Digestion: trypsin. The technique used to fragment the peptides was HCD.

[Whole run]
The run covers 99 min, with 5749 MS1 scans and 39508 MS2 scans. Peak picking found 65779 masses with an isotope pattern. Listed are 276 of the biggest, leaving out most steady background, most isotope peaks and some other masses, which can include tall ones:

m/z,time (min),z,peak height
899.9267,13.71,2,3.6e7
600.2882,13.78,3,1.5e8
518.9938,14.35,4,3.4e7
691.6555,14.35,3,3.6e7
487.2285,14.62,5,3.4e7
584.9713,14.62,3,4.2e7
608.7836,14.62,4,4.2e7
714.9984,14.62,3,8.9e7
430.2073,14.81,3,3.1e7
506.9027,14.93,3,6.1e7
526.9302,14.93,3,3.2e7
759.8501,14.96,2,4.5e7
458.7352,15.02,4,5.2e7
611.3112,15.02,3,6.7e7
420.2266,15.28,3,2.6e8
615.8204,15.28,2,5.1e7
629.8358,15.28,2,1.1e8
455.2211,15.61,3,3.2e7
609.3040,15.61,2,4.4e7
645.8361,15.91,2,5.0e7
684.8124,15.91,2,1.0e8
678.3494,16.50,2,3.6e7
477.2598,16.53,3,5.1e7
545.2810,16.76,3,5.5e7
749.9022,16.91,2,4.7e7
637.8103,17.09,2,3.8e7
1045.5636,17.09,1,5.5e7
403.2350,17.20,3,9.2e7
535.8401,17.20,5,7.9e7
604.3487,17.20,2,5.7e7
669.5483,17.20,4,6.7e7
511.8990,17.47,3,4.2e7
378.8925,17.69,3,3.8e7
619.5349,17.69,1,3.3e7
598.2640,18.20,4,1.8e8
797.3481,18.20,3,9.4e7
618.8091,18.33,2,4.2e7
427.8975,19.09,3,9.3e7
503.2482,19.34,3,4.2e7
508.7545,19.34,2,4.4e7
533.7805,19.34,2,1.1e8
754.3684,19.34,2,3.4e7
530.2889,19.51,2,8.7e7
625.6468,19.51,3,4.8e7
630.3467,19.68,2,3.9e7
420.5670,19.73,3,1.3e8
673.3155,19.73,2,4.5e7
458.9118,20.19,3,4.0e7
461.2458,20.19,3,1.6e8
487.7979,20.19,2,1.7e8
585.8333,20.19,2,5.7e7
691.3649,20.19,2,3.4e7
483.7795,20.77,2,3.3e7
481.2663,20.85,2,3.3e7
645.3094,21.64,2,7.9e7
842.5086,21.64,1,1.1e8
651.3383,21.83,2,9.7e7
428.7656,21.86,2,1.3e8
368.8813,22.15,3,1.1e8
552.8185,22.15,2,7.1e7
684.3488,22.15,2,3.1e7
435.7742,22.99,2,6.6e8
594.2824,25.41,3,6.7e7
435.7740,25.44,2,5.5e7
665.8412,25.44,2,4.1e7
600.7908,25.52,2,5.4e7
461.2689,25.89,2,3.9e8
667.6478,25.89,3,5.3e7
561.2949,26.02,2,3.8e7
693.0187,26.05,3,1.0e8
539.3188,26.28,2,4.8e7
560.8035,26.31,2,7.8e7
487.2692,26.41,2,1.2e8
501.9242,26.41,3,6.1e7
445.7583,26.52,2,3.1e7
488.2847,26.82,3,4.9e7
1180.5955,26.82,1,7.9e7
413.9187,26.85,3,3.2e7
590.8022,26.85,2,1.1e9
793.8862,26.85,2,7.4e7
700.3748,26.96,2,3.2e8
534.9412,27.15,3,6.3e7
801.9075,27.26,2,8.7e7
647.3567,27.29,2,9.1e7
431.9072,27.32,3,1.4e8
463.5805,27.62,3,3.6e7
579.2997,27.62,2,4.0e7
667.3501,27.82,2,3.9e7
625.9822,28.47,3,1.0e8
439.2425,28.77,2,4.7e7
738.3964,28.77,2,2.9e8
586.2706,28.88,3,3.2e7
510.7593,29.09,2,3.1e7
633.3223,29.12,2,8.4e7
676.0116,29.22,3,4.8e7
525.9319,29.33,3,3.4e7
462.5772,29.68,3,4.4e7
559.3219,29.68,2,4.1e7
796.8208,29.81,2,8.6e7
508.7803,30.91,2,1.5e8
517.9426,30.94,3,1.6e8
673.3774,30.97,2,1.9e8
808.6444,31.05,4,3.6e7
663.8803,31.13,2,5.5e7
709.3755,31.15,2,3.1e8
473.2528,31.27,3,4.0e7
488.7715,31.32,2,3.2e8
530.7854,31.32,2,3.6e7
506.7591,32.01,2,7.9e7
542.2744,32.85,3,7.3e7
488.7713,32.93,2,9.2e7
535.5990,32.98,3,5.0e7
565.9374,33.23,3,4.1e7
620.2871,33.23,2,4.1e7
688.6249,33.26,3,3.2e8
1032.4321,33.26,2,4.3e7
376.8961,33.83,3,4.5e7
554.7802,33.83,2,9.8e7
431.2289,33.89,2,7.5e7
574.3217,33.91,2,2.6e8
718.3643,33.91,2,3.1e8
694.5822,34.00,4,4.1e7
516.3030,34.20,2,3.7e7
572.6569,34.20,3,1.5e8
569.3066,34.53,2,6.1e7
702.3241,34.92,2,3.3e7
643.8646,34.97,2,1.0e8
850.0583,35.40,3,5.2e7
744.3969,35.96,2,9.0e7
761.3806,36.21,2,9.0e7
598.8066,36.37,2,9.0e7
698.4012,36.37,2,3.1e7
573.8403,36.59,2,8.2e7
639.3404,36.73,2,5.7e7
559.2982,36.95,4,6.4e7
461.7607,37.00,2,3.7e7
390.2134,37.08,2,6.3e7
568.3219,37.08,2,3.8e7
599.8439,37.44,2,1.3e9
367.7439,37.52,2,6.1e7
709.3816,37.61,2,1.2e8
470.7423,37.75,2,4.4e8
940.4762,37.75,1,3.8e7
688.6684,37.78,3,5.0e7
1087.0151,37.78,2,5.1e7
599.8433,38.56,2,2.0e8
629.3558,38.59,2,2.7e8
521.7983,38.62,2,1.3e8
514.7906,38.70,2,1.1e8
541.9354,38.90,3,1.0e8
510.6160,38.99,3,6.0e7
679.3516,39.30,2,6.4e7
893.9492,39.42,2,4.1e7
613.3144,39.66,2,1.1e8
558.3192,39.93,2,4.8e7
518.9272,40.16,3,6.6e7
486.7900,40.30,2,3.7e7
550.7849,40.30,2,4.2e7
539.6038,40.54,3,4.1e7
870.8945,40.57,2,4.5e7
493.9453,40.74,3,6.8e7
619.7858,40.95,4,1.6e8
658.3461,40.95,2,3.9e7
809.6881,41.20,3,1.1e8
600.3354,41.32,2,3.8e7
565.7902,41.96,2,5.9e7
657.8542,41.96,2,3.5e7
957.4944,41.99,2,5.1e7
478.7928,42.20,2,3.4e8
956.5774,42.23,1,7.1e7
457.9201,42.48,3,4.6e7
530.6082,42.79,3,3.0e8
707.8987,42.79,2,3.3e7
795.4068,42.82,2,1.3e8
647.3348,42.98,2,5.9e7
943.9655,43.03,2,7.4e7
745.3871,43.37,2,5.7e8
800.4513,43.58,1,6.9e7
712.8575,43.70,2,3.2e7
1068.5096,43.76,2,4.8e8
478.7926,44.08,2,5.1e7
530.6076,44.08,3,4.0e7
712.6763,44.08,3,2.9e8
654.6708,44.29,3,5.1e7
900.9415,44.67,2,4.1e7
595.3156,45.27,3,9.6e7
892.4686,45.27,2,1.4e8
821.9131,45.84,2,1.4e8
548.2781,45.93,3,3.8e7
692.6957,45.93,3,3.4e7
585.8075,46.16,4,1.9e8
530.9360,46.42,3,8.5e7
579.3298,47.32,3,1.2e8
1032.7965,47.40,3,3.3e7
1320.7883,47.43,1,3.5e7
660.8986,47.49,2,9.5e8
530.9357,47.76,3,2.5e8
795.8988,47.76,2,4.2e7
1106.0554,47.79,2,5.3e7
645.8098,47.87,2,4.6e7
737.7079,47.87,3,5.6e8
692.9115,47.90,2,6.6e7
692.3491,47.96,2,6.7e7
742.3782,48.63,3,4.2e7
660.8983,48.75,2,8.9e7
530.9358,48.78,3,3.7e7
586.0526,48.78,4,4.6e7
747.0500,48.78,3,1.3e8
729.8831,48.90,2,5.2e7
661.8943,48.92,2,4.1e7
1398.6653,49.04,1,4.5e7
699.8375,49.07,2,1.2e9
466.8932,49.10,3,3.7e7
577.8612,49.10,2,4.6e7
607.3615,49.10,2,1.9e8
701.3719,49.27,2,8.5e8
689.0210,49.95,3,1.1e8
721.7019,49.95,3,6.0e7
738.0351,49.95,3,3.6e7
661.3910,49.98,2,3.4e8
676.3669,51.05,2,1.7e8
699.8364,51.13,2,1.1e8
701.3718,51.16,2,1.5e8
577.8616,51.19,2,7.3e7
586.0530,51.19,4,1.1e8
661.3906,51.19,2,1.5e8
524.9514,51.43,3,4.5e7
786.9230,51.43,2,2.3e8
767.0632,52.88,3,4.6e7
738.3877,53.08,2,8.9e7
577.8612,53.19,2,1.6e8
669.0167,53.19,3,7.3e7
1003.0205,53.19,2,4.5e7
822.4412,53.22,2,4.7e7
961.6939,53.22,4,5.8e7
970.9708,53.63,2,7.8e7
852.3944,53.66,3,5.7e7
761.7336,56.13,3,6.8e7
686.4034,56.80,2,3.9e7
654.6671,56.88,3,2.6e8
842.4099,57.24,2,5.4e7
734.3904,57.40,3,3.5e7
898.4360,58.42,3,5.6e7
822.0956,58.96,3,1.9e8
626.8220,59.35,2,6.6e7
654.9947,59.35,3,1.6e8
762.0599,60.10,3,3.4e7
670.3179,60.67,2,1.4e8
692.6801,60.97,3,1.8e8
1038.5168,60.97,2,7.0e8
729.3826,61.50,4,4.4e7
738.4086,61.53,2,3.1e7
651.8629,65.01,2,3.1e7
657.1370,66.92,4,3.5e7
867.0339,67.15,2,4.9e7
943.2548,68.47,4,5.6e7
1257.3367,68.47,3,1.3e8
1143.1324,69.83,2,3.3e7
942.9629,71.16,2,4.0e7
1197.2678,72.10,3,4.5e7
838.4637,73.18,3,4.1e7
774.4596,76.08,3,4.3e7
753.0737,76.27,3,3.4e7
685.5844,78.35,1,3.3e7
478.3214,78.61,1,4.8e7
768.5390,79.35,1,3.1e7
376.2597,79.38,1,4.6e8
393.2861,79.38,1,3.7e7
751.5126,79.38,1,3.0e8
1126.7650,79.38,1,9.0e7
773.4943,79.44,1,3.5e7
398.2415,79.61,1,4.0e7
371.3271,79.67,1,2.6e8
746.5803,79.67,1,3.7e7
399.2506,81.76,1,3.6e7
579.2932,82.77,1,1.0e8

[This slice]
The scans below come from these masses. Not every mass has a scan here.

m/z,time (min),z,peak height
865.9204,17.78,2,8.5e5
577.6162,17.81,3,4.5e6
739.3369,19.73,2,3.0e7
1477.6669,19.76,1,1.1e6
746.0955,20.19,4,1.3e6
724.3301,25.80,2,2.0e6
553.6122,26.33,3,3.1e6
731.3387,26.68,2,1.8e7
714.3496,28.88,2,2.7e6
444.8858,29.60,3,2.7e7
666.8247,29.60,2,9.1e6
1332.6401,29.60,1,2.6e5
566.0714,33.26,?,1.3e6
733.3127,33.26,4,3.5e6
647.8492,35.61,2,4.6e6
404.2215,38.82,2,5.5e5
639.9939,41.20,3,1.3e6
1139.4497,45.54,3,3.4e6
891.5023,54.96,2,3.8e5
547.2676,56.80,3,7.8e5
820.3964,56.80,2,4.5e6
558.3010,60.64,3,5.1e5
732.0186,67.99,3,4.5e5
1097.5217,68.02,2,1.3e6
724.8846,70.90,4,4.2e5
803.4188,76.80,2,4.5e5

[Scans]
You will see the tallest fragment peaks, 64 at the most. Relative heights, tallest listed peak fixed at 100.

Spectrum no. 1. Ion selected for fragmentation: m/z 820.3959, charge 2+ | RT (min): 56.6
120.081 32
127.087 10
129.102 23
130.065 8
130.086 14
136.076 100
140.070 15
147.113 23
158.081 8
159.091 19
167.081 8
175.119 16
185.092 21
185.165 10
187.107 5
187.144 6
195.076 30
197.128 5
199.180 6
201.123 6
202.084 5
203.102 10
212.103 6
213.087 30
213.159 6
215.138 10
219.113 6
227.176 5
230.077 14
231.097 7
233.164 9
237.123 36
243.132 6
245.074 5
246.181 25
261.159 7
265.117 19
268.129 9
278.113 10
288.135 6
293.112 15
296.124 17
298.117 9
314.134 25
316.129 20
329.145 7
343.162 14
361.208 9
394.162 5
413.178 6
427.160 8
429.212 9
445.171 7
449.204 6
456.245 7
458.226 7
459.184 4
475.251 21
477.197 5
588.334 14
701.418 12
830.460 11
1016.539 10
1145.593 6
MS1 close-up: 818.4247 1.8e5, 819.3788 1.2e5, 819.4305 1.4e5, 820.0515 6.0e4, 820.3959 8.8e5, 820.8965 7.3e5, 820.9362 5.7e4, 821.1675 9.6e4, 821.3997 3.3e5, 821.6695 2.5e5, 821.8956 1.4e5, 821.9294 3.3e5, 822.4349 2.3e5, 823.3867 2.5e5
Peak annotations: imm(Y) = 136.076 | int(TY-CO) = 237.123 | b2-H2O = 213.087 | y2 = 246.181 | b3-H2O = 314.134 | y1-H2O = 129.102 | y1 = 147.113 | y4 = 475.251 | int(EW) = 316.129 | int(TY) = 265.117 | imm(W) = 159.091 | int(YE) = 293.112 | y1-NH3 = 130.086 | int(ND) = 230.077 | y5 = 588.334 | int(LND) = 343.162 | y6 = 701.418 | y7 = 830.460 | y8 = 1016.539 | int(EL-CO) = 215.138 | a2 = 203.102 | y3 = 361.208 | int(EW-H2O) = 298.117 | int(WEL) = 429.212 | int(EWE-H2O) = 427.160 | int(EWE) = 445.171 | int(LLND) = 456.245 | int(NDV) = 329.145 | y4-NH3 = 458.226 | b2 = 231.097 | int(EL) = 243.132 | int(EW-CO) = 288.135 | int(LL-CO) = 199.180 | b4-H2O = 477.197 | int(ND-CO) = 202.084 | int(LL) = 227.176 | int(TYE) = 394.162
Likeliest peptide: ETTYEWELLNDVK (99%)

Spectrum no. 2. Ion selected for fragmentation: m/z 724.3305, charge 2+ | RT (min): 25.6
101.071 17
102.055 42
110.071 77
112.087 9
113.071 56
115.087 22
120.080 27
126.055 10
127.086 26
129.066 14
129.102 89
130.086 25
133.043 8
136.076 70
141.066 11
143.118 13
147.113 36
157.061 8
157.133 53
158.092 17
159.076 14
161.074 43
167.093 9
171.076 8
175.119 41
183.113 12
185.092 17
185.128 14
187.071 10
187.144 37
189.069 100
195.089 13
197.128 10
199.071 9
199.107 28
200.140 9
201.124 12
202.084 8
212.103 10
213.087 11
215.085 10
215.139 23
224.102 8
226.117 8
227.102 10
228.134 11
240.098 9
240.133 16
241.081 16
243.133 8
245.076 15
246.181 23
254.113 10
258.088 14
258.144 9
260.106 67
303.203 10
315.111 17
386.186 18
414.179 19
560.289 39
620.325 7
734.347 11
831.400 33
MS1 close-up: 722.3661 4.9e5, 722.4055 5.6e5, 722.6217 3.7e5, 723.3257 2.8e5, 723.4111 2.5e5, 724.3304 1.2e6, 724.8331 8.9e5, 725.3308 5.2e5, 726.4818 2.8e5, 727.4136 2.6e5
Peak annotations: b2 = 189.069 | y1-H2O = 129.102 | b3 = 260.106 | a2 = 161.074 | imm(E) = 102.055 | y5 = 560.289 | y1 = 147.113 | y8 = 831.400 | y1-NH3 = 130.086 | y2 = 246.181 | int(PC[+57.0215]GV) = 414.179 | int(PC[+57.0215]G) = 315.111 | y7 = 734.347 | y3 = 303.203 | imm(C(cam)) = 133.043
Likeliest peptide: GMAIEDPSSPC[+57.0215]GVK (99%)

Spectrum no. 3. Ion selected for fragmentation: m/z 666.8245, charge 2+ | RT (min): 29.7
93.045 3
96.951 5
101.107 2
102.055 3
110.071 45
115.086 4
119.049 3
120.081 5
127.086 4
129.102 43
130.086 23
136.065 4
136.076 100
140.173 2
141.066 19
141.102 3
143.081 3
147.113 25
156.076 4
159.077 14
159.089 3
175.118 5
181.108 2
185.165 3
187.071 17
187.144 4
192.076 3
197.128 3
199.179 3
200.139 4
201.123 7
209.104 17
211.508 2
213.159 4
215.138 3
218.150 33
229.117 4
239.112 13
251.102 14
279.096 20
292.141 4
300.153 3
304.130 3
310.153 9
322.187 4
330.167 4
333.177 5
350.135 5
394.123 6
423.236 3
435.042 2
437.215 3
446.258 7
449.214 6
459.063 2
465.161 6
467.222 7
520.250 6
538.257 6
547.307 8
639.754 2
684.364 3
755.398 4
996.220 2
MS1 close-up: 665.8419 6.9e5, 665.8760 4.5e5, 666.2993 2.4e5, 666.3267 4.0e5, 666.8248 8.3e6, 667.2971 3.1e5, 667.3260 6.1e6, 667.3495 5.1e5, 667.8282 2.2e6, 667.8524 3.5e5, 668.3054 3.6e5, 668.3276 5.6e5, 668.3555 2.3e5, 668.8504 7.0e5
Peak annotations: imm(Y) = 136.076 | imm(H) = 110.071 | y1-H2O = 129.102 | y2 = 218.150 | y1 = 147.113 | y1-NH3 = 130.086 | int(DY) = 279.096 | int(AH) = 209.104 | b2 = 187.071 | int(DY-CO) = 251.102 | a2 = 159.077 | int(HT) = 239.112 | int(AHT) = 310.153 | y5 = 547.307 | int(HTLD) = 467.222 | y4 = 446.258 | y2-NH3 = 201.123 | int(DYD) = 394.123 | b4 = 465.161 | b3 = 350.135 | y3 = 333.177 | int(TL-CO) = 187.144 | int(TLD) = 330.167 | int(DI) = 229.117 | int(AHT-H2O) = 292.141 | y7 = 755.398 | int(IAH) = 322.187 | y2-H2O = 200.139 | int(IAHT) = 423.236 | int(TL) = 215.138 | y6 = 684.364 | int(TL-H2O) = 197.128 | int(DIAH) = 437.215 | int(DIA) = 300.153 | imm(K) = 101.107 | int(AH-CO) = 181.108
Likeliest peptide: ADYDIAHTLDAK (99%)

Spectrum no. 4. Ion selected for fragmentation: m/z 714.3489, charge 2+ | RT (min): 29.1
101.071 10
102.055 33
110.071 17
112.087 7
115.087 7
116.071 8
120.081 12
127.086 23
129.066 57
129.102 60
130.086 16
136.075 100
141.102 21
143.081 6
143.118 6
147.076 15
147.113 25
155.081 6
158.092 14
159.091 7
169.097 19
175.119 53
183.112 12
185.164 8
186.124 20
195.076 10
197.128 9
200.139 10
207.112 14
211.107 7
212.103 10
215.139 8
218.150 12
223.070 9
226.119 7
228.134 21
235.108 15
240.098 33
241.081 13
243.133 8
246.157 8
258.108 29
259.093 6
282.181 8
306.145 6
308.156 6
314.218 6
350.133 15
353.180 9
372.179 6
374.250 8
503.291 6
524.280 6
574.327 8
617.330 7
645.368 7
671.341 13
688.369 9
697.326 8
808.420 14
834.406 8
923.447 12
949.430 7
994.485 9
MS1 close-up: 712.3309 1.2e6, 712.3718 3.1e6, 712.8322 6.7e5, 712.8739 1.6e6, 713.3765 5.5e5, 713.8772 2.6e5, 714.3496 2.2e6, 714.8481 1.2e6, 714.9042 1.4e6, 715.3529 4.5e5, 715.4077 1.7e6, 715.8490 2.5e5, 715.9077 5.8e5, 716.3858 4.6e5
Peak annotations: no ion series assigned
Likeliest peptide: no peptide assigned

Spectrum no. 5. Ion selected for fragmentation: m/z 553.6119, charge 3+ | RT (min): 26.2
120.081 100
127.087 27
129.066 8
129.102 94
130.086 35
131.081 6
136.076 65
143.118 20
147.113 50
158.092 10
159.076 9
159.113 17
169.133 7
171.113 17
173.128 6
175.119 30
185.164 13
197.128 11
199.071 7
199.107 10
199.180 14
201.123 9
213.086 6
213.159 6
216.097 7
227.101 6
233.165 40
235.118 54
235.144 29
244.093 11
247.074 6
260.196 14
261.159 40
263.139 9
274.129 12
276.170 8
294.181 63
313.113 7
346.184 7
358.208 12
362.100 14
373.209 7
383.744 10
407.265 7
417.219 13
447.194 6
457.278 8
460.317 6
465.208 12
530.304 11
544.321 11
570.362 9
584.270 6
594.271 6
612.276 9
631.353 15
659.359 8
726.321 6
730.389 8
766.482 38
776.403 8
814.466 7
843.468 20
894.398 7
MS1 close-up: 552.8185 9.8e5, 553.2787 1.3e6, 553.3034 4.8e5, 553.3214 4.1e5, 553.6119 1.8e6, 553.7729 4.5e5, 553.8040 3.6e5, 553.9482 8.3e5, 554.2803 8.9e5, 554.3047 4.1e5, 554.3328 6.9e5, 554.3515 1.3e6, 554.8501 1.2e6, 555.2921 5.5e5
Peak annotations: imm(F) = 120.081 | y1-H2O = 129.102 | b2 = 235.118 | y1 = 147.113 | y1-NH3 = 130.086 | y2 = 260.196 | b4 = 465.208 | b5 = 612.276 | b6 = 726.321 | b4-H2O = 447.194 | b5-H2O = 594.271
Likeliest peptide: HPTEFNAGTNESILK isolated at M+1 (99%)

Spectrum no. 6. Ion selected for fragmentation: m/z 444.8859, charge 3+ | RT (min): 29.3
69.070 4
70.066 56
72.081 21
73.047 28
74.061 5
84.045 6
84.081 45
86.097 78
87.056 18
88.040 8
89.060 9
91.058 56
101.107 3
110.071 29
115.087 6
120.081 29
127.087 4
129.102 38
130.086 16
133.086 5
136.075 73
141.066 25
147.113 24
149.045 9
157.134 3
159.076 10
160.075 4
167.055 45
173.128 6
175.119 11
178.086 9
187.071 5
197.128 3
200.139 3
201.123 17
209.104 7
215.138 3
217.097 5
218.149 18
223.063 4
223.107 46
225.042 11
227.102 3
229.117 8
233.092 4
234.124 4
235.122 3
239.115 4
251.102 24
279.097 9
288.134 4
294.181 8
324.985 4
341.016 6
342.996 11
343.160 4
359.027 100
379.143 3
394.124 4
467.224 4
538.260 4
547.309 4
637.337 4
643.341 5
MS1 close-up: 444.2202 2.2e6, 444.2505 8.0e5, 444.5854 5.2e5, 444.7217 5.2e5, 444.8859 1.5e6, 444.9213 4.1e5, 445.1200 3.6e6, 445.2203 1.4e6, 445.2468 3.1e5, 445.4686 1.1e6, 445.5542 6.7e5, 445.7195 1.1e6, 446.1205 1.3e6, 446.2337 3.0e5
The same neutral mass as scan 3, in a different charge state and at about the same time. The peaks in common include that scan's b2, y1, y2 and y5.
Peak annotations: imm(L/I) = 86.097 | imm(Y) = 136.075 | imm(K-NH3) = 84.081 | y1-H2O = 129.102 | imm(H) = 110.071 | y1 = 147.113 | y2 = 218.149 | y2-NH3 = 201.123 | y1-NH3 = 130.086 | a2 = 159.076 | imm(D) = 88.040 | b2 = 187.071 | y1²⁺ = 74.061 | y5 = 547.309 | int(DYD) = 394.124 | int(HTLD) = 467.224 | y2-H2O = 200.139 | imm(K) = 101.107
Likeliest peptide: ADYDIAHTLDAK (90%)

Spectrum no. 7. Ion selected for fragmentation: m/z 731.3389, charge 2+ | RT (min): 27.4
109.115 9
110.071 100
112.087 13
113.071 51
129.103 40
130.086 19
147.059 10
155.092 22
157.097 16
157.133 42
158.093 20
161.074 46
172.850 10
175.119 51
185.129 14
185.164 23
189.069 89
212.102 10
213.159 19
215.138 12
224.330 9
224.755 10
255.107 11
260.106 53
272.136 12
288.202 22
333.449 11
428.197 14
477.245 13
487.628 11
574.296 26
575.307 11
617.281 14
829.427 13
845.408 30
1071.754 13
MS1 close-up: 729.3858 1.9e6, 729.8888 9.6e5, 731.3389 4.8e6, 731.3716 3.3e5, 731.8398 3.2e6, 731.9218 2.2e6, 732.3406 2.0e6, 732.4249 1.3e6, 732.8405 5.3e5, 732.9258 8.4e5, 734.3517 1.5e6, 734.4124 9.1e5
Peak annotations: b2 = 189.069 | b3 = 260.106 | a2 = 161.074 | y1-H2O = 129.103 | y8 = 845.408 | y5 = 574.296 | y1-NH3 = 130.086 | y4 = 477.245
Likeliest peptide: GMAIEDPSSPC[+71.0371]GVK (40%)

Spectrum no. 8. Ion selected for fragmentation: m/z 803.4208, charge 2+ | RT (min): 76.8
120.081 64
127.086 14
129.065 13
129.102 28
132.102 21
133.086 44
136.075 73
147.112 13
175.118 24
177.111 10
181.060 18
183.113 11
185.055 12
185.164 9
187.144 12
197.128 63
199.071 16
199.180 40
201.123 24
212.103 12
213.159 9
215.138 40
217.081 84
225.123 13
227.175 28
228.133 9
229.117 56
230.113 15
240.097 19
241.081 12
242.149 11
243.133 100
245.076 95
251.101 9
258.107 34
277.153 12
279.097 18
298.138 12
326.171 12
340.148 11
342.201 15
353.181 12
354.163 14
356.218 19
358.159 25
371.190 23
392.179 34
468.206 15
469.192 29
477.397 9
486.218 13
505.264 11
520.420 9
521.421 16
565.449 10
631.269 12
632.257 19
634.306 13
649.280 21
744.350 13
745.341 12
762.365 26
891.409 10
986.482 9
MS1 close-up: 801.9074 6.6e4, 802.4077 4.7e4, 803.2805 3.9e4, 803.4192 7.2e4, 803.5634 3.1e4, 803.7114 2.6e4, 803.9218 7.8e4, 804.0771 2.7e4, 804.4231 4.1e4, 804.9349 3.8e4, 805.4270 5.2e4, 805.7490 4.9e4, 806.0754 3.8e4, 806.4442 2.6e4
Peak annotations: y2-H2O = 243.133 | imm(Y) = 136.075 | b2 = 258.107 | int(IDY) = 392.179 | b4-NH3 = 469.192 | b6 = 762.365 | y3-H2O = 358.159 | b3 = 371.190 | y1 = 132.102 | b5 = 649.280 | b5-NH3 = 632.257 | int(LLE) = 356.218 | b2-H2O = 240.097 | int(LID) = 342.201 | b4-H2O = 468.206 | a2 = 230.113 | b3-NH3 = 354.163 | b4 = 486.218 | b6-H2O = 744.350 | b5-H2O = 631.269 | b2-NH3 = 241.081 | b3-H2O = 353.181 | b6-NH3 = 745.341 | int(IDYL) = 505.264 | b8-H2O = 986.482
Likeliest peptide: QEIDYLLELIDEI (99%)

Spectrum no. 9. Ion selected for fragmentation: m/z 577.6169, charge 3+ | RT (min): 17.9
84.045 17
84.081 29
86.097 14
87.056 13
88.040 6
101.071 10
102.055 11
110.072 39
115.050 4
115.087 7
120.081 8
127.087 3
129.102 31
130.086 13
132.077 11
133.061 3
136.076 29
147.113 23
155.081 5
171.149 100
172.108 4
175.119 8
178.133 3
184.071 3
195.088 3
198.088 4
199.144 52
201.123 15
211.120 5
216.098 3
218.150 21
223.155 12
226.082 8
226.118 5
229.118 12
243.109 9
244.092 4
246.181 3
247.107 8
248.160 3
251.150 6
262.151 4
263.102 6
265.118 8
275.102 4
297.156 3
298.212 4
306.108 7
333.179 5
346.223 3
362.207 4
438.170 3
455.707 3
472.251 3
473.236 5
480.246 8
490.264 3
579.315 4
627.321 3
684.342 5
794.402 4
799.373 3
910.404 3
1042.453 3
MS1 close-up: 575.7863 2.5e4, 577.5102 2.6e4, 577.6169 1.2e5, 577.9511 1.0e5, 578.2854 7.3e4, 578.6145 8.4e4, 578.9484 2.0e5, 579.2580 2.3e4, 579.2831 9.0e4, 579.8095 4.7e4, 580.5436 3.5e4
Peak annotations: a2 = 171.149 | b2 = 199.144 | imm(H) = 110.072 | y1-H2O = 129.102 | imm(Y) = 136.076 | imm(K-NH3) = 84.081 | y1 = 147.113 | imm(E-H2O) = 84.045 | int(VE-CO) = 201.123 | imm(N) = 87.056 | y1-NH3 = 130.086 | int(VE) = 229.118 | imm(E) = 102.055 | imm(Q) = 101.071 | int(QN) = 243.109 | imm(D) = 88.040 | y6 = 684.342 | y4-NH3 = 473.236 | b3 = 298.212 | int(DQ) = 244.092 | y3 = 362.207 | int(NT-H2O) = 198.088 | int(NT) = 216.098 | y8-NH3 = 910.404 | y2 = 248.160 | y8-NH3²⁺ = 455.707 | y9 = 1042.453 | y4-H2O = 472.251 | y7 = 799.373 | int(GH) = 195.088 | y5 = 627.321 | y4 = 490.264 | int(QDGH) = 438.170
Likeliest peptide: VVVVEYDQDGHQNTK (99%)

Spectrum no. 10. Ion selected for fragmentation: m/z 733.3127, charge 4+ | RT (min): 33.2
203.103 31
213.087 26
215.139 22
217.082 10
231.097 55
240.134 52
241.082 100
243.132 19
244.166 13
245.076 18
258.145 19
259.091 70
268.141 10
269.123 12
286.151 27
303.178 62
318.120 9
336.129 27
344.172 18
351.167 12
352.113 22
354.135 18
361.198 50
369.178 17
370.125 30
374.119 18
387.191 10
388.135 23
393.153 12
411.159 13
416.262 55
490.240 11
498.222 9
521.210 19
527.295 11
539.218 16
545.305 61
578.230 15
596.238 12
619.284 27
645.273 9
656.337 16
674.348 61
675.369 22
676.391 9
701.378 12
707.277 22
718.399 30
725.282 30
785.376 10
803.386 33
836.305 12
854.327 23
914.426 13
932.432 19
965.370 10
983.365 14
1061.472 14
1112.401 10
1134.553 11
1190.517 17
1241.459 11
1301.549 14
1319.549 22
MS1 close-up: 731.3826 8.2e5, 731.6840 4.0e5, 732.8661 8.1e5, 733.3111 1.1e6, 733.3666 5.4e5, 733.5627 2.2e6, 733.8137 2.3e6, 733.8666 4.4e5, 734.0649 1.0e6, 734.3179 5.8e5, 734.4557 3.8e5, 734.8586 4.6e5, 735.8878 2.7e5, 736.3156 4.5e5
Peak annotations: int(EE-H2O) = 241.082 | int(EE) = 259.091 | y2 = 303.178 | y5 = 674.348 | y4 = 545.305 | y3 = 416.262 | int(EE-CO) = 231.097 | int(EK-H2O) = 240.134 | y6 = 803.386 | int(EEE-H2O) = 370.125 | b7 = 725.282 | y2-NH3 = 286.151 | b3-H2O = 336.129 | b8 = 854.327 | int(EEE) = 388.135 | y10 = 1319.549 | b7-H2O = 707.277 | int(EL-CO) = 215.139 | y7 = 932.432 | int(EL) = 243.132 | int(EK) = 258.145 | b5-H2O = 521.210 | b3 = 354.135 | y9 = 1190.517 | b5 = 539.218 | y5-H2O = 656.337 | b6-H2O = 578.230 | b9 = 983.365 | y10-H2O = 1301.549 | y8 = 1061.472 | y7-H2O = 914.426 | b4 = 411.159 | b6 = 596.238 | b8-H2O = 836.305 | b4-H2O = 393.153 | b11 = 1241.459 | y4-H2O = 527.295 | b10 = 1112.401 | y6-H2O = 785.376 | b2 = 217.082 | b9-H2O = 965.370
Likeliest peptide: ESHGQGEEEEELEKEEEEEEEIQR (99%)

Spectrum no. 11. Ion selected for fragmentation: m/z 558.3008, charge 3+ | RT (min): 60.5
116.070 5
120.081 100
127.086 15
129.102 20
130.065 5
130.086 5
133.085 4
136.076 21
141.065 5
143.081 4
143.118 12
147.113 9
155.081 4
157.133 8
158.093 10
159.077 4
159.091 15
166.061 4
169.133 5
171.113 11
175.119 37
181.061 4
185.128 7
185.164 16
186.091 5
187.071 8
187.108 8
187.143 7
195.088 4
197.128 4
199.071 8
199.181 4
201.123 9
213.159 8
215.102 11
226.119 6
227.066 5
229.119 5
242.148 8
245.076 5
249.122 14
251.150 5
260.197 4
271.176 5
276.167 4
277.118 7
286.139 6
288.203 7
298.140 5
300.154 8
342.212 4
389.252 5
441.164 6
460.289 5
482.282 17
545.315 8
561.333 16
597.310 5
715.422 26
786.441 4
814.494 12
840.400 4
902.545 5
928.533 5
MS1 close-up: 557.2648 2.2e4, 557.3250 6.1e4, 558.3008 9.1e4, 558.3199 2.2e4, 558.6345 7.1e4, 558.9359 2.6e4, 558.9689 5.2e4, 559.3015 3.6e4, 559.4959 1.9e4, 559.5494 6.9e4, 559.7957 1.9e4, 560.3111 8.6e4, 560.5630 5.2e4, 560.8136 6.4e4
Peak annotations: y1 = 175.119 | y5 = 561.333 | y1-NH3 = 158.093 | int(AVA) = 242.148 | int(DVA) = 286.139 | b4-H2O = 441.164 | y4 = 460.289 | b2 = 245.076 | b2-H2O = 227.066 | y3 = 389.252 | y9-NH3 = 928.533 | y7-NH3 = 786.441 | y2 = 276.167
Likeliest peptide: EDVDVAVAAAK[+43.0058]TALTR (35%)

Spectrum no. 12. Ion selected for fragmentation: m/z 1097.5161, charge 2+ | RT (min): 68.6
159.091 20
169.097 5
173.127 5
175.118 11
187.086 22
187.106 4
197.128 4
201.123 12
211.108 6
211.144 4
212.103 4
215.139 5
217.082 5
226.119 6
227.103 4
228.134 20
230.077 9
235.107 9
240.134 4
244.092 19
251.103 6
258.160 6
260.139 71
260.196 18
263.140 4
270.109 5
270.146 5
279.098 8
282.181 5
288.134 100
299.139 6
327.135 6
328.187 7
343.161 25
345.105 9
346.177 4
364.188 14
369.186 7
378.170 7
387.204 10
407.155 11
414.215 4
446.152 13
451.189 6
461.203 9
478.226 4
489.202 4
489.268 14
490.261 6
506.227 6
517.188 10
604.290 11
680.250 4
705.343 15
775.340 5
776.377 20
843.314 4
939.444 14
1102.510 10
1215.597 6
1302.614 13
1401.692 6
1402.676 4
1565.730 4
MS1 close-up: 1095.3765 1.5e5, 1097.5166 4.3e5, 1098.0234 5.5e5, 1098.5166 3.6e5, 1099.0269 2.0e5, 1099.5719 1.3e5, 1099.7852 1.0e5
Peak annotations: b2 = 288.134 | a2 = 260.139 | int(VQD) = 343.161 | imm(W) = 159.091 | y7 = 776.377 | int(VQ) = 228.134 | int(QD) = 244.092 | y2 = 260.196 | y6 = 705.343 | y8 = 939.444 | y4 = 489.268 | int(SLY) = 364.188 | int(TDND) = 446.152 | y11 = 1302.614 | int(SL) = 201.123 | int(QDY) = 407.155 | y5 = 604.290 | b3 = 387.204 | y9 = 1102.510 | int(DND) = 345.105 | int(YA) = 235.107 | int(DN) = 230.077 | int(DY) = 279.098 | b3-H2O = 369.186 | int(DYV) = 378.170 | int(YY) = 327.135 | int(VQDY) = 506.227 | int(DY-CO) = 251.103 | y12 = 1401.692 | int(YY-CO) = 299.139 | y10 = 1215.597 | int(VS-H2O) = 169.097 | int(TD) = 217.082 | b6-H2O = 775.340 | int(SL-CO) = 173.127 | int(SLY-H2O) = 346.177 | int(YV) = 263.140 | int(VS) = 187.106 | int(WVQ) = 414.215
Likeliest peptide: TWVQDYVSLYYATDNDIK (99%)

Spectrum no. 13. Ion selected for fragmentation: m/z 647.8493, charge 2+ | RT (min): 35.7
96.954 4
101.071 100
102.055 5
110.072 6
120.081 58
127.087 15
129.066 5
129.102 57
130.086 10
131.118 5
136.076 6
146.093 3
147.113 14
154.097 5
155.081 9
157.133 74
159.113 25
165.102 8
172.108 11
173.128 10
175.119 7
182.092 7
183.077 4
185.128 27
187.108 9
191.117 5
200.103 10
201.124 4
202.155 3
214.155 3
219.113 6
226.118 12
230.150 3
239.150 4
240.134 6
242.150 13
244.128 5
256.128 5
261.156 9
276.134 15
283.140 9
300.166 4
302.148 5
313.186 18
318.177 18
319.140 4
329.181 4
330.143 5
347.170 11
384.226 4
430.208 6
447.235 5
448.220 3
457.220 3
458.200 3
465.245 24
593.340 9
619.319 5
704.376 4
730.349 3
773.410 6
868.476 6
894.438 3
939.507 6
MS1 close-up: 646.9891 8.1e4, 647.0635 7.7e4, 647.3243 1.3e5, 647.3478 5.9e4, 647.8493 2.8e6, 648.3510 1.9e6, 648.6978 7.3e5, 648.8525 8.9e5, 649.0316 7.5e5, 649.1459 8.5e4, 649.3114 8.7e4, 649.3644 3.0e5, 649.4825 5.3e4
Peak annotations: no ion series assigned
Likeliest peptide: no reliable match

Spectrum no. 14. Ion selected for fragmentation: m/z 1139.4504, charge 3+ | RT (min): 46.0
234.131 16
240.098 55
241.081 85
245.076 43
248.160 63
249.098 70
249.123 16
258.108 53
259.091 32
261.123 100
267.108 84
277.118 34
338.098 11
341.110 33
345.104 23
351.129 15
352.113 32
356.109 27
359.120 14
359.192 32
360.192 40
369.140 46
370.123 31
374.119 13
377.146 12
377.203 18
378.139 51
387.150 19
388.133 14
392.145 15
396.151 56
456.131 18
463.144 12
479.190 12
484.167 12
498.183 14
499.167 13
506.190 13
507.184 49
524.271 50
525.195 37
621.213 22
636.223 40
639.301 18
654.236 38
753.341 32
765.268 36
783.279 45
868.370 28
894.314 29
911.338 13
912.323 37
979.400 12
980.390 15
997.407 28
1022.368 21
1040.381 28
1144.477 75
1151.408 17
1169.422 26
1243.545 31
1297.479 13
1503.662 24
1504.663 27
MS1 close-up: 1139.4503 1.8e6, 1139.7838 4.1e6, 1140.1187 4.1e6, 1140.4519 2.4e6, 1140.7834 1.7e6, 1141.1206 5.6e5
Peak annotations: int(PY) = 261.123 | int(EE-H2O) = 241.081 | b2 = 267.108 | y9 = 1144.477 | b2-H2O = 249.098 | y2 = 248.160 | b3 = 396.151 | int(EQ-H2O) = 240.098 | int(EQ) = 258.108 | b3-H2O = 378.139 | y4 = 524.271 | b4-H2O = 507.184 | int(EEQ-H2O) = 369.140 | b6 = 783.279 | int(ED) = 245.076 | b5-H2O = 636.223 | int(PYV) = 360.192 | b5 = 654.236 | b7 = 912.323 | b4 = 525.195 | b6-H2O = 765.268 | int(FE) = 277.118 | int(DEN-H2O) = 341.110 | int(EE) = 259.091 | y3-H2O = 359.192 | y6 = 753.341 | y10 = 1243.545 | int(EEE-H2O) = 370.123 | b7-H2O = 894.314 | b8 = 1040.381 | y7 = 868.370 | y8 = 997.407 | int(EED-H2O) = 356.109 | y12 M+1 = 1504.663 | b9 = 1169.422 | y12 = 1503.662 | int(DND) = 345.104 | b8-H2O = 1022.368 | int(EEQ) = 387.150 | y3 = 377.203 | y5 = 639.301 | b9-H2O = 1151.408 | int(FE-CO) = 249.123 | y8-NH3 = 980.390 | b6²⁺ = 392.145 | int(DEN) = 359.120 | int(EEE) = 388.133 | int(EED) = 374.119 | int(FEDN) = 506.190 | b10 = 1297.479 | int(NDF) = 377.146 | y8-H2O = 979.400
Likeliest peptide: EHEEEEEQEQEEDENPYVFEDNDFETK (99%)

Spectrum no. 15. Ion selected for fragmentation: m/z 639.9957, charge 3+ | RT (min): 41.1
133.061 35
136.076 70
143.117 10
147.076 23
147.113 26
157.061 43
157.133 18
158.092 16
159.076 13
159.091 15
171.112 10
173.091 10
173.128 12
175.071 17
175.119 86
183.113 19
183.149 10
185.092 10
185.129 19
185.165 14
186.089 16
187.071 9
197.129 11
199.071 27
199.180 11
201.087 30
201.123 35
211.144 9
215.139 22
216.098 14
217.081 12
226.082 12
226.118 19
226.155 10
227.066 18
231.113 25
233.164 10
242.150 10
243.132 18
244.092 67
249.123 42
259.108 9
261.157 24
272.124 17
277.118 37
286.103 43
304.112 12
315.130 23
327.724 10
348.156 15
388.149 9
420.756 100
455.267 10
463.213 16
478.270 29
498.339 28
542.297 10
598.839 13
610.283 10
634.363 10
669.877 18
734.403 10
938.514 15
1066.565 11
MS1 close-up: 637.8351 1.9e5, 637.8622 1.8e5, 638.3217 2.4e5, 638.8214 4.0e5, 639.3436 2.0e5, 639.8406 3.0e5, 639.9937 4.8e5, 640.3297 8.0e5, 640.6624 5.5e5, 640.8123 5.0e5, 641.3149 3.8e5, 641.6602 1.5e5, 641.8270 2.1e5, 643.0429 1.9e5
Peak annotations: y7²⁺ = 420.756 | y1 = 175.119 | b2-H2O = 157.061 | b3-H2O = 286.103 | y8²⁺ = 478.270 | y4 = 498.339 | a2 = 147.076 | y12²⁺ = 669.877 | int(EAA) = 272.124 | b2 = 175.071 | y1-NH3 = 158.092 | int(FEA) = 348.156 | y10²⁺ = 598.839 | b3 = 304.112 | y9-NH3 = 1066.565 | y11²⁺ = 634.363 | y13²⁺ = 734.403 | y9²⁺ = 542.297 | y5²⁺ = 327.724
Likeliest peptide: SSEFEAAIQN[+0.9840]GERPLLR (98%)

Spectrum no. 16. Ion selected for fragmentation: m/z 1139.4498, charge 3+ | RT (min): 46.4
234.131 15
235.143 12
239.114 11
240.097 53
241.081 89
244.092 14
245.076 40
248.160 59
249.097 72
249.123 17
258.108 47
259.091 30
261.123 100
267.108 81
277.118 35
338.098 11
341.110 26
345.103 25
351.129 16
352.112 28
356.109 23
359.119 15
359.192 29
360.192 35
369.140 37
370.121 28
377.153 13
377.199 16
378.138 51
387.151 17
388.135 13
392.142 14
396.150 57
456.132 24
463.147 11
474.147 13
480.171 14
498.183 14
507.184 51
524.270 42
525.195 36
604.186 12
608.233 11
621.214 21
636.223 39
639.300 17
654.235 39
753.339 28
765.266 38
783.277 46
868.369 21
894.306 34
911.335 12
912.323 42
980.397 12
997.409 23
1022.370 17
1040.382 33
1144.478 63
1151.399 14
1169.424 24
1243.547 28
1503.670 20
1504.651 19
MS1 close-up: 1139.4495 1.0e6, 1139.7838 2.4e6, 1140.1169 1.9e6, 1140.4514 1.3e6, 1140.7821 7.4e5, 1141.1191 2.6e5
The same precursor as scan 14 and at about the same time. Shared peaks include that scan's y4, y5, y6, y7, y8, y9, y10 and y12.
Peak annotations: int(PY) = 261.123 | int(EE-H2O) = 241.081 | b2 = 267.108 | b2-H2O = 249.097 | y9 = 1144.478 | y2 = 248.160 | b3 = 396.150 | int(EQ-H2O) = 240.097 | b3-H2O = 378.138 | b4-H2O = 507.184 | int(EQ) = 258.108 | b6 = 783.277 | b7 = 912.323 | y4 = 524.270 | int(ED) = 245.076 | b5-H2O = 636.223 | b5 = 654.235 | b6-H2O = 765.266 | int(EEQ-H2O) = 369.140 | b4 = 525.195 | int(PYV) = 360.192 | int(FE) = 277.118 | b7-H2O = 894.306 | b8 = 1040.382 | int(EE) = 259.091 | y3-H2O = 359.192 | y10 = 1243.547 | y6 = 753.339 | int(EEE-H2O) = 370.121 | int(DEN-H2O) = 341.110 | int(DND) = 345.103 | b9 = 1169.424 | y8 = 997.409 | y7 = 868.369 | y12 = 1503.670 | int(FE-CO) = 249.123 | b8-H2O = 1022.370 | y5 = 639.300 | int(EEQ) = 387.151 | y3 = 377.199 | int(DEN) = 359.119 | b6²⁺ = 392.142 | int(EN) = 244.092 | b9-H2O = 1151.399 | int(EEE) = 388.135 | int(EDND) = 474.147 | a2 = 239.114
Likeliest peptide: EHEEEEEQEQEEDENPYVFEDNDFETK (99%)

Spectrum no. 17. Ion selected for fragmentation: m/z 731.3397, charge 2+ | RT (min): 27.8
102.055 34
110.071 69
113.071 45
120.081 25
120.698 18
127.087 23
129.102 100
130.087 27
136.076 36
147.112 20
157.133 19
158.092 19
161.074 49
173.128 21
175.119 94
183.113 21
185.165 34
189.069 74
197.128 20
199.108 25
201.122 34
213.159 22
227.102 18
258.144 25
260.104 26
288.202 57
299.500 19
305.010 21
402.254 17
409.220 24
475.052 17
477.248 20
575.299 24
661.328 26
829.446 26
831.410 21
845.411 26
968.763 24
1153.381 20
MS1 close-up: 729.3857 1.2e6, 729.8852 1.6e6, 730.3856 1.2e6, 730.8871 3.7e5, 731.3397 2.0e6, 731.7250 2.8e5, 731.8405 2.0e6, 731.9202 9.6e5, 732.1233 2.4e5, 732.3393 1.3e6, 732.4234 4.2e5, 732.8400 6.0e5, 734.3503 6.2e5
Peak annotations: y1-H2O = 129.102 | b2 = 189.069 | a2 = 161.074 | imm(E) = 102.055 | y1-NH3 = 130.087 | y6 = 661.328 | y8 = 845.411 | b3 = 260.104 | y1 = 147.112 | y4 = 477.248
Likeliest peptide: GMAIEDPSSPC[+71.0371]GVK (35%)

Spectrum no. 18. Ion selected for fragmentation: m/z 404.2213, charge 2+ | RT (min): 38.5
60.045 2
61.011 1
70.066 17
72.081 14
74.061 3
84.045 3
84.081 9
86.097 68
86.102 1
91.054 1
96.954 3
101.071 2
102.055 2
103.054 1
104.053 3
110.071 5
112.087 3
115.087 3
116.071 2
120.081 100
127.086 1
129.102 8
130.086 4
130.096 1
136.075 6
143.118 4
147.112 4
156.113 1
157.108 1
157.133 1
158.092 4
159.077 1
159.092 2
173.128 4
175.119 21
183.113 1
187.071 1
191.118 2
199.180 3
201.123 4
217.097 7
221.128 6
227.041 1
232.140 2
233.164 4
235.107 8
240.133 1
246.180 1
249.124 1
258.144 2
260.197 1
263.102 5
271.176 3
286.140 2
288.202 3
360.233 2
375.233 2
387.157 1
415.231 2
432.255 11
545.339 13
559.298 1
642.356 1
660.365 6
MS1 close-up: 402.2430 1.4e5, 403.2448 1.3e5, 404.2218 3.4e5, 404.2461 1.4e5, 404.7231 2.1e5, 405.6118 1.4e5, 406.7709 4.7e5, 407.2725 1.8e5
Peak annotations: imm(F) = 120.081 | imm(L/I) = 86.097 | y1 = 175.119 | y5 = 545.339 | y4 = 432.255 | a2 = 235.107 | y6 = 660.365 | b2 = 263.102 | y1-NH3 = 158.092 | int(SL-CO) = 173.128 | int(SL) = 201.123 | y2 = 288.202 | imm(R-NH3) = 112.087 | y2-NH3 = 271.176 | int(LGS) = 258.144 | y4-NH3 = 415.231 | imm(S) = 60.045 | y3 = 375.233 | int(DLG) = 286.140 | int(LGS-H2O) = 240.133 | y1-H2O = 157.108 | int(SL-H2O) = 183.113 | y6-H2O = 642.356
Likeliest peptide: FDLGSLR (99%)

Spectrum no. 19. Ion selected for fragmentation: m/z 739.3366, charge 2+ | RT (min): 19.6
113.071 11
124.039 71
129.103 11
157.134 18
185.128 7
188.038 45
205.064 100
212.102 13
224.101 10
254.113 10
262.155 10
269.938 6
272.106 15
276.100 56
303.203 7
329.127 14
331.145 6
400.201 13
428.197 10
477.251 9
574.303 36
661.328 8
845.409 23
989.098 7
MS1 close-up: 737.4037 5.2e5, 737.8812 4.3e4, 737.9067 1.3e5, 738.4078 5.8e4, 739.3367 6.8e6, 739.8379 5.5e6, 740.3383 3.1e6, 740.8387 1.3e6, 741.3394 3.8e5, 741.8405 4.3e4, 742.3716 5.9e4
Peak annotations: b2 = 205.064 | b3 = 276.100 | y5 = 574.303 | y8 = 845.409 | int(AI-CO) = 157.134 | int(PC[+71.0371]) = 272.106 | int(PC[+71.0371]G) = 329.127 | b3-CH4SO = 212.102 | y1-H2O = 129.103 | int(PC[+71.0371]GV) = 428.197 | y4 = 477.251 | y6 = 661.328 | y3 = 303.203 | int(AI) = 185.128 | int(C[+71.0371]GV) = 331.145
Likeliest peptide: GM[+15.9949]AIEDPSSPC[+71.0371]GVK (90%)

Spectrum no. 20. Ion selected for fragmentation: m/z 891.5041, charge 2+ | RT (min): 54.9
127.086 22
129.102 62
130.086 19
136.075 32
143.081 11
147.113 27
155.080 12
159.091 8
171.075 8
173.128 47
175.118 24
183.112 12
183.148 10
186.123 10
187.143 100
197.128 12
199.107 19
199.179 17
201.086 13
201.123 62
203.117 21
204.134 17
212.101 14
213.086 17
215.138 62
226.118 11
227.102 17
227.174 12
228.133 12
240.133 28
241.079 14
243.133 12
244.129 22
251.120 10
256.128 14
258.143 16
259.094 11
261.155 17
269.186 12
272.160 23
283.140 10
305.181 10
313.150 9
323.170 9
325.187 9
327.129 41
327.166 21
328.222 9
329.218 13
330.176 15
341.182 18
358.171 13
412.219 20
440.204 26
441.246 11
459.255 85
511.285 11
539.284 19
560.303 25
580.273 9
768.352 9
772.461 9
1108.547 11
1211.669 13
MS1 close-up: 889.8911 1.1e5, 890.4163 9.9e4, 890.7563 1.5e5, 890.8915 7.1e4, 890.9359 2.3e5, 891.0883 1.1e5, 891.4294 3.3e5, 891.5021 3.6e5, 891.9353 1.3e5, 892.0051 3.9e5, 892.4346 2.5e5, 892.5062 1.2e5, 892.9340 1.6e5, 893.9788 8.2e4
Peak annotations: a2 = 187.143 | y5 = 459.255 | y1-H2O = 129.102 | b2 = 215.138 | int(PDN) = 327.129 | int(LSG-H2O) = 240.133 | y1 = 147.113 | y6 = 560.303 | int(SGV) = 244.129 | y1-NH3 = 130.086 | int(PDNIV) = 539.284 | int(SGVP) = 341.182 | y2 = 204.134 | int(LSG) = 258.143 | int(TPG) = 256.128 | y12 = 1211.669 | b2-H2O = 197.128 | int(SGV-H2O) = 226.118 | y5-H2O = 441.246 | y2-H2O = 186.123 | y3 = 305.181 | y8 = 772.461 | int(PGTG) = 313.150 | b3 = 328.222
Likeliest peptide: TILSGVPDNIVLTPGTGK (99%)

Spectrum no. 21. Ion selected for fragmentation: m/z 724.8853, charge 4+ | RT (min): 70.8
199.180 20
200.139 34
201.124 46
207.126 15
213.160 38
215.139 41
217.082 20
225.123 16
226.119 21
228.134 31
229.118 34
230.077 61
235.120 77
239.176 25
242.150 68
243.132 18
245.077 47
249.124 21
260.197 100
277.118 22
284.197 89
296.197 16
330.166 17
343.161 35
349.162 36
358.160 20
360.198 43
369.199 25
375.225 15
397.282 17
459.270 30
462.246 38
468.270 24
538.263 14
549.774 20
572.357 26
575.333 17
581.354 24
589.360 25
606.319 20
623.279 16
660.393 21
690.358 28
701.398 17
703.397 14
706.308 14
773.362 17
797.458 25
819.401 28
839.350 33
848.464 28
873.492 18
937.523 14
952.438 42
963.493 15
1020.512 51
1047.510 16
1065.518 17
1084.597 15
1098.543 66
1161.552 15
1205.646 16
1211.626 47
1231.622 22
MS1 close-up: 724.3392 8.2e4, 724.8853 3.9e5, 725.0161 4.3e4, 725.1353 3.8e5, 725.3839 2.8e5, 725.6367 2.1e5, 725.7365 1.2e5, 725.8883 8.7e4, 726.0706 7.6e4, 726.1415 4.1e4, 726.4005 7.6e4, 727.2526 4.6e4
Peak annotations: y2 = 260.197 | b3 = 284.197 | y10 = 1098.543 | y11 = 1211.626 | int(PHNL) = 462.246 | int(PHN) = 349.162 | int(LDN) = 343.161 | int(PHNLID) = 690.358 | y7 = 797.458 | y5 = 589.360 | y6 = 660.393 | y11²⁺ = 606.319 | y10²⁺ = 549.774 | int(IDE) = 358.160 | b8 = 873.492 | int(PHNLI) = 575.333 | int(TLD) = 330.166 | y3 = 375.225
Likeliest peptide: GILQPHNLIDELDNILGEDHATLDLK (90%)
Further peaks fit a co-eluting peptide: ATFEEMDDFFDQIIVGHR (3+, m/z 724.00): y3 = 369.199 | y4 = 468.270 | y5 = 581.354 | y8 = 937.523 | y9 = 1084.597

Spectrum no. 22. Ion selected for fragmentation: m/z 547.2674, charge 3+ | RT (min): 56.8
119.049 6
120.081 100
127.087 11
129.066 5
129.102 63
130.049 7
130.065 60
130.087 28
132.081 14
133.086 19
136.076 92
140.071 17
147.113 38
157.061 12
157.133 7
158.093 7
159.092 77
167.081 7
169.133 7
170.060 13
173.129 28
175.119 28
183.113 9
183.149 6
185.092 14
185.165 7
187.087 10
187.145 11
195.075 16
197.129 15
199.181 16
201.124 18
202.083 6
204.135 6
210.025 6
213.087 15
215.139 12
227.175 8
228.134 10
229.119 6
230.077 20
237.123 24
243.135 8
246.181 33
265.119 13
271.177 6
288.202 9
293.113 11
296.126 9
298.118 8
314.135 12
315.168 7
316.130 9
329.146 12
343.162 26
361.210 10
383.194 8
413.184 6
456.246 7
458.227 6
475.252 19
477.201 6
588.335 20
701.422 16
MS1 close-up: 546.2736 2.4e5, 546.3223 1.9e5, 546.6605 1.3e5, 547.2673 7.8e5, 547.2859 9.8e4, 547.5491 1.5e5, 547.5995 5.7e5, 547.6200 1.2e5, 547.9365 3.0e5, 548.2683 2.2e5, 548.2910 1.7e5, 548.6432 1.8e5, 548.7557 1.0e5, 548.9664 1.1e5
Same neutral mass as scan 1, at another charge and at about the same time. Shared peaks include that scan's y1, y2, y3, y4, y5 and y6.
Peak annotations: imm(Y) = 136.076 | imm(W) = 159.092 | y1-H2O = 129.102 | y1 = 147.113 | y2 = 246.181 | y1-NH3 = 130.087 | int(LND) = 343.162 | y5 = 588.335 | y4 = 475.252 | y6 = 701.422 | b2-H2O = 213.087 | int(NDV) = 329.146 | b3-H2O = 314.135 | y3 = 361.210 | int(LLND) = 456.246 | y4-NH3 = 458.227 | b4-H2O = 477.201
Likeliest peptide: ETTYEWELLNDVK (99%)

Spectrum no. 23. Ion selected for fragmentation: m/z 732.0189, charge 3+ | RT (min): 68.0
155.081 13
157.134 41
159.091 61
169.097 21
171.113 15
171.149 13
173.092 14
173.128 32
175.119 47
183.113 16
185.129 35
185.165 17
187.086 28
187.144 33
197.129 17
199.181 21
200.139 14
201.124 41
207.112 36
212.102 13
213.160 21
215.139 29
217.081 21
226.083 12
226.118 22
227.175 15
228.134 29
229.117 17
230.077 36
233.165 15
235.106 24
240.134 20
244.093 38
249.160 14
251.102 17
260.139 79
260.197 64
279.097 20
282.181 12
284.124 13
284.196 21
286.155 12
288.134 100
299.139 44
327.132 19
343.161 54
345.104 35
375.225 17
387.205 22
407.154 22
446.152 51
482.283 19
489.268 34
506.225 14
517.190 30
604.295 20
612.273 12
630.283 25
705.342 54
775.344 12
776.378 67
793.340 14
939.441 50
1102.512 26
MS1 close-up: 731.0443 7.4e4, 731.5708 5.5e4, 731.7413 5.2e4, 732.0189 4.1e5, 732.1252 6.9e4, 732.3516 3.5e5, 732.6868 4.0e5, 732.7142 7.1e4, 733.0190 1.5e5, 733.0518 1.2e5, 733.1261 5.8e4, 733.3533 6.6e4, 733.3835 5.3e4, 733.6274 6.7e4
The same neutral mass as scan 12, at another charge. Recurring here: scan 12's b3, y2, y4, y5, y6, y7, y8 and y9.
Peak annotations: b2 = 288.134 | a2 = 260.139 | y7 = 776.378 | y2 = 260.197 | imm(W) = 159.091 | y6 = 705.342 | int(VQD) = 343.161 | int(TDND) = 446.152 | y8 = 939.441 | int(DND) = 345.104 | y4 = 489.268 | y9 = 1102.512 | b5 = 630.283 | int(QDY) = 407.154 | b3 = 387.205 | y5 = 604.295 | y3 = 375.225 | int(VQDY) = 506.225 | b5-H2O = 612.273 | b6-H2O = 775.344
Likeliest peptide: TWVQDYVSLYYATDNDIK (99%)

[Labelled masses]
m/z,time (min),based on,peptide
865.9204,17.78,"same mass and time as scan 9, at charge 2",VVVVEYDQDGHQNTK
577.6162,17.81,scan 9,VVVVEYDQDGHQNTK
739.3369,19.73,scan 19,GM[+15.9949]AIEDPSSPC[+71.0371]GVK
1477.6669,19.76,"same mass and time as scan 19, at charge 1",GM[+15.9949]AIEDPSSPC[+71.0371]GVK
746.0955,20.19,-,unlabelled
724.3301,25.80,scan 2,GMAIEDPSSPC[+57.0215]GVK
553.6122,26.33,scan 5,HPTEFNAGTNESILK isolated at M+1
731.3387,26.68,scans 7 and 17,GMAIEDPSSPC[+71.0371]GVK (only a guess)
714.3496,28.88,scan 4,unlabelled
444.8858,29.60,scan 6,ADYDIAHTLDAK
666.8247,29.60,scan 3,ADYDIAHTLDAK
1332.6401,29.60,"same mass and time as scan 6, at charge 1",ADYDIAHTLDAK
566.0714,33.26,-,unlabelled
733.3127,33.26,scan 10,ESHGQGEEEEELEKEEEEEEEIQR
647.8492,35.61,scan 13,unlabelled
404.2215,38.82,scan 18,FDLGSLR
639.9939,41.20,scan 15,SSEFEAAIQN[+0.9840]GERPLLR
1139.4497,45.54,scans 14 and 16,EHEEEEEQEQEEDENPYVFEDNDFETK
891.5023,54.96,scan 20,TILSGVPDNIVLTPGTGK
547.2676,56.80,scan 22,ETTYEWELLNDVK
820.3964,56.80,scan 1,ETTYEWELLNDVK
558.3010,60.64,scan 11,EDVDVAVAAAK[+43.0058]TALTR (only a guess)
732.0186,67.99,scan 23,TWVQDYVSLYYATDNDIK
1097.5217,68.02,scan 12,TWVQDYVSLYYATDNDIK
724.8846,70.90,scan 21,GILQPHNLIDELDNILGEDHATLDLK
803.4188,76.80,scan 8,QEIDYLLELIDEI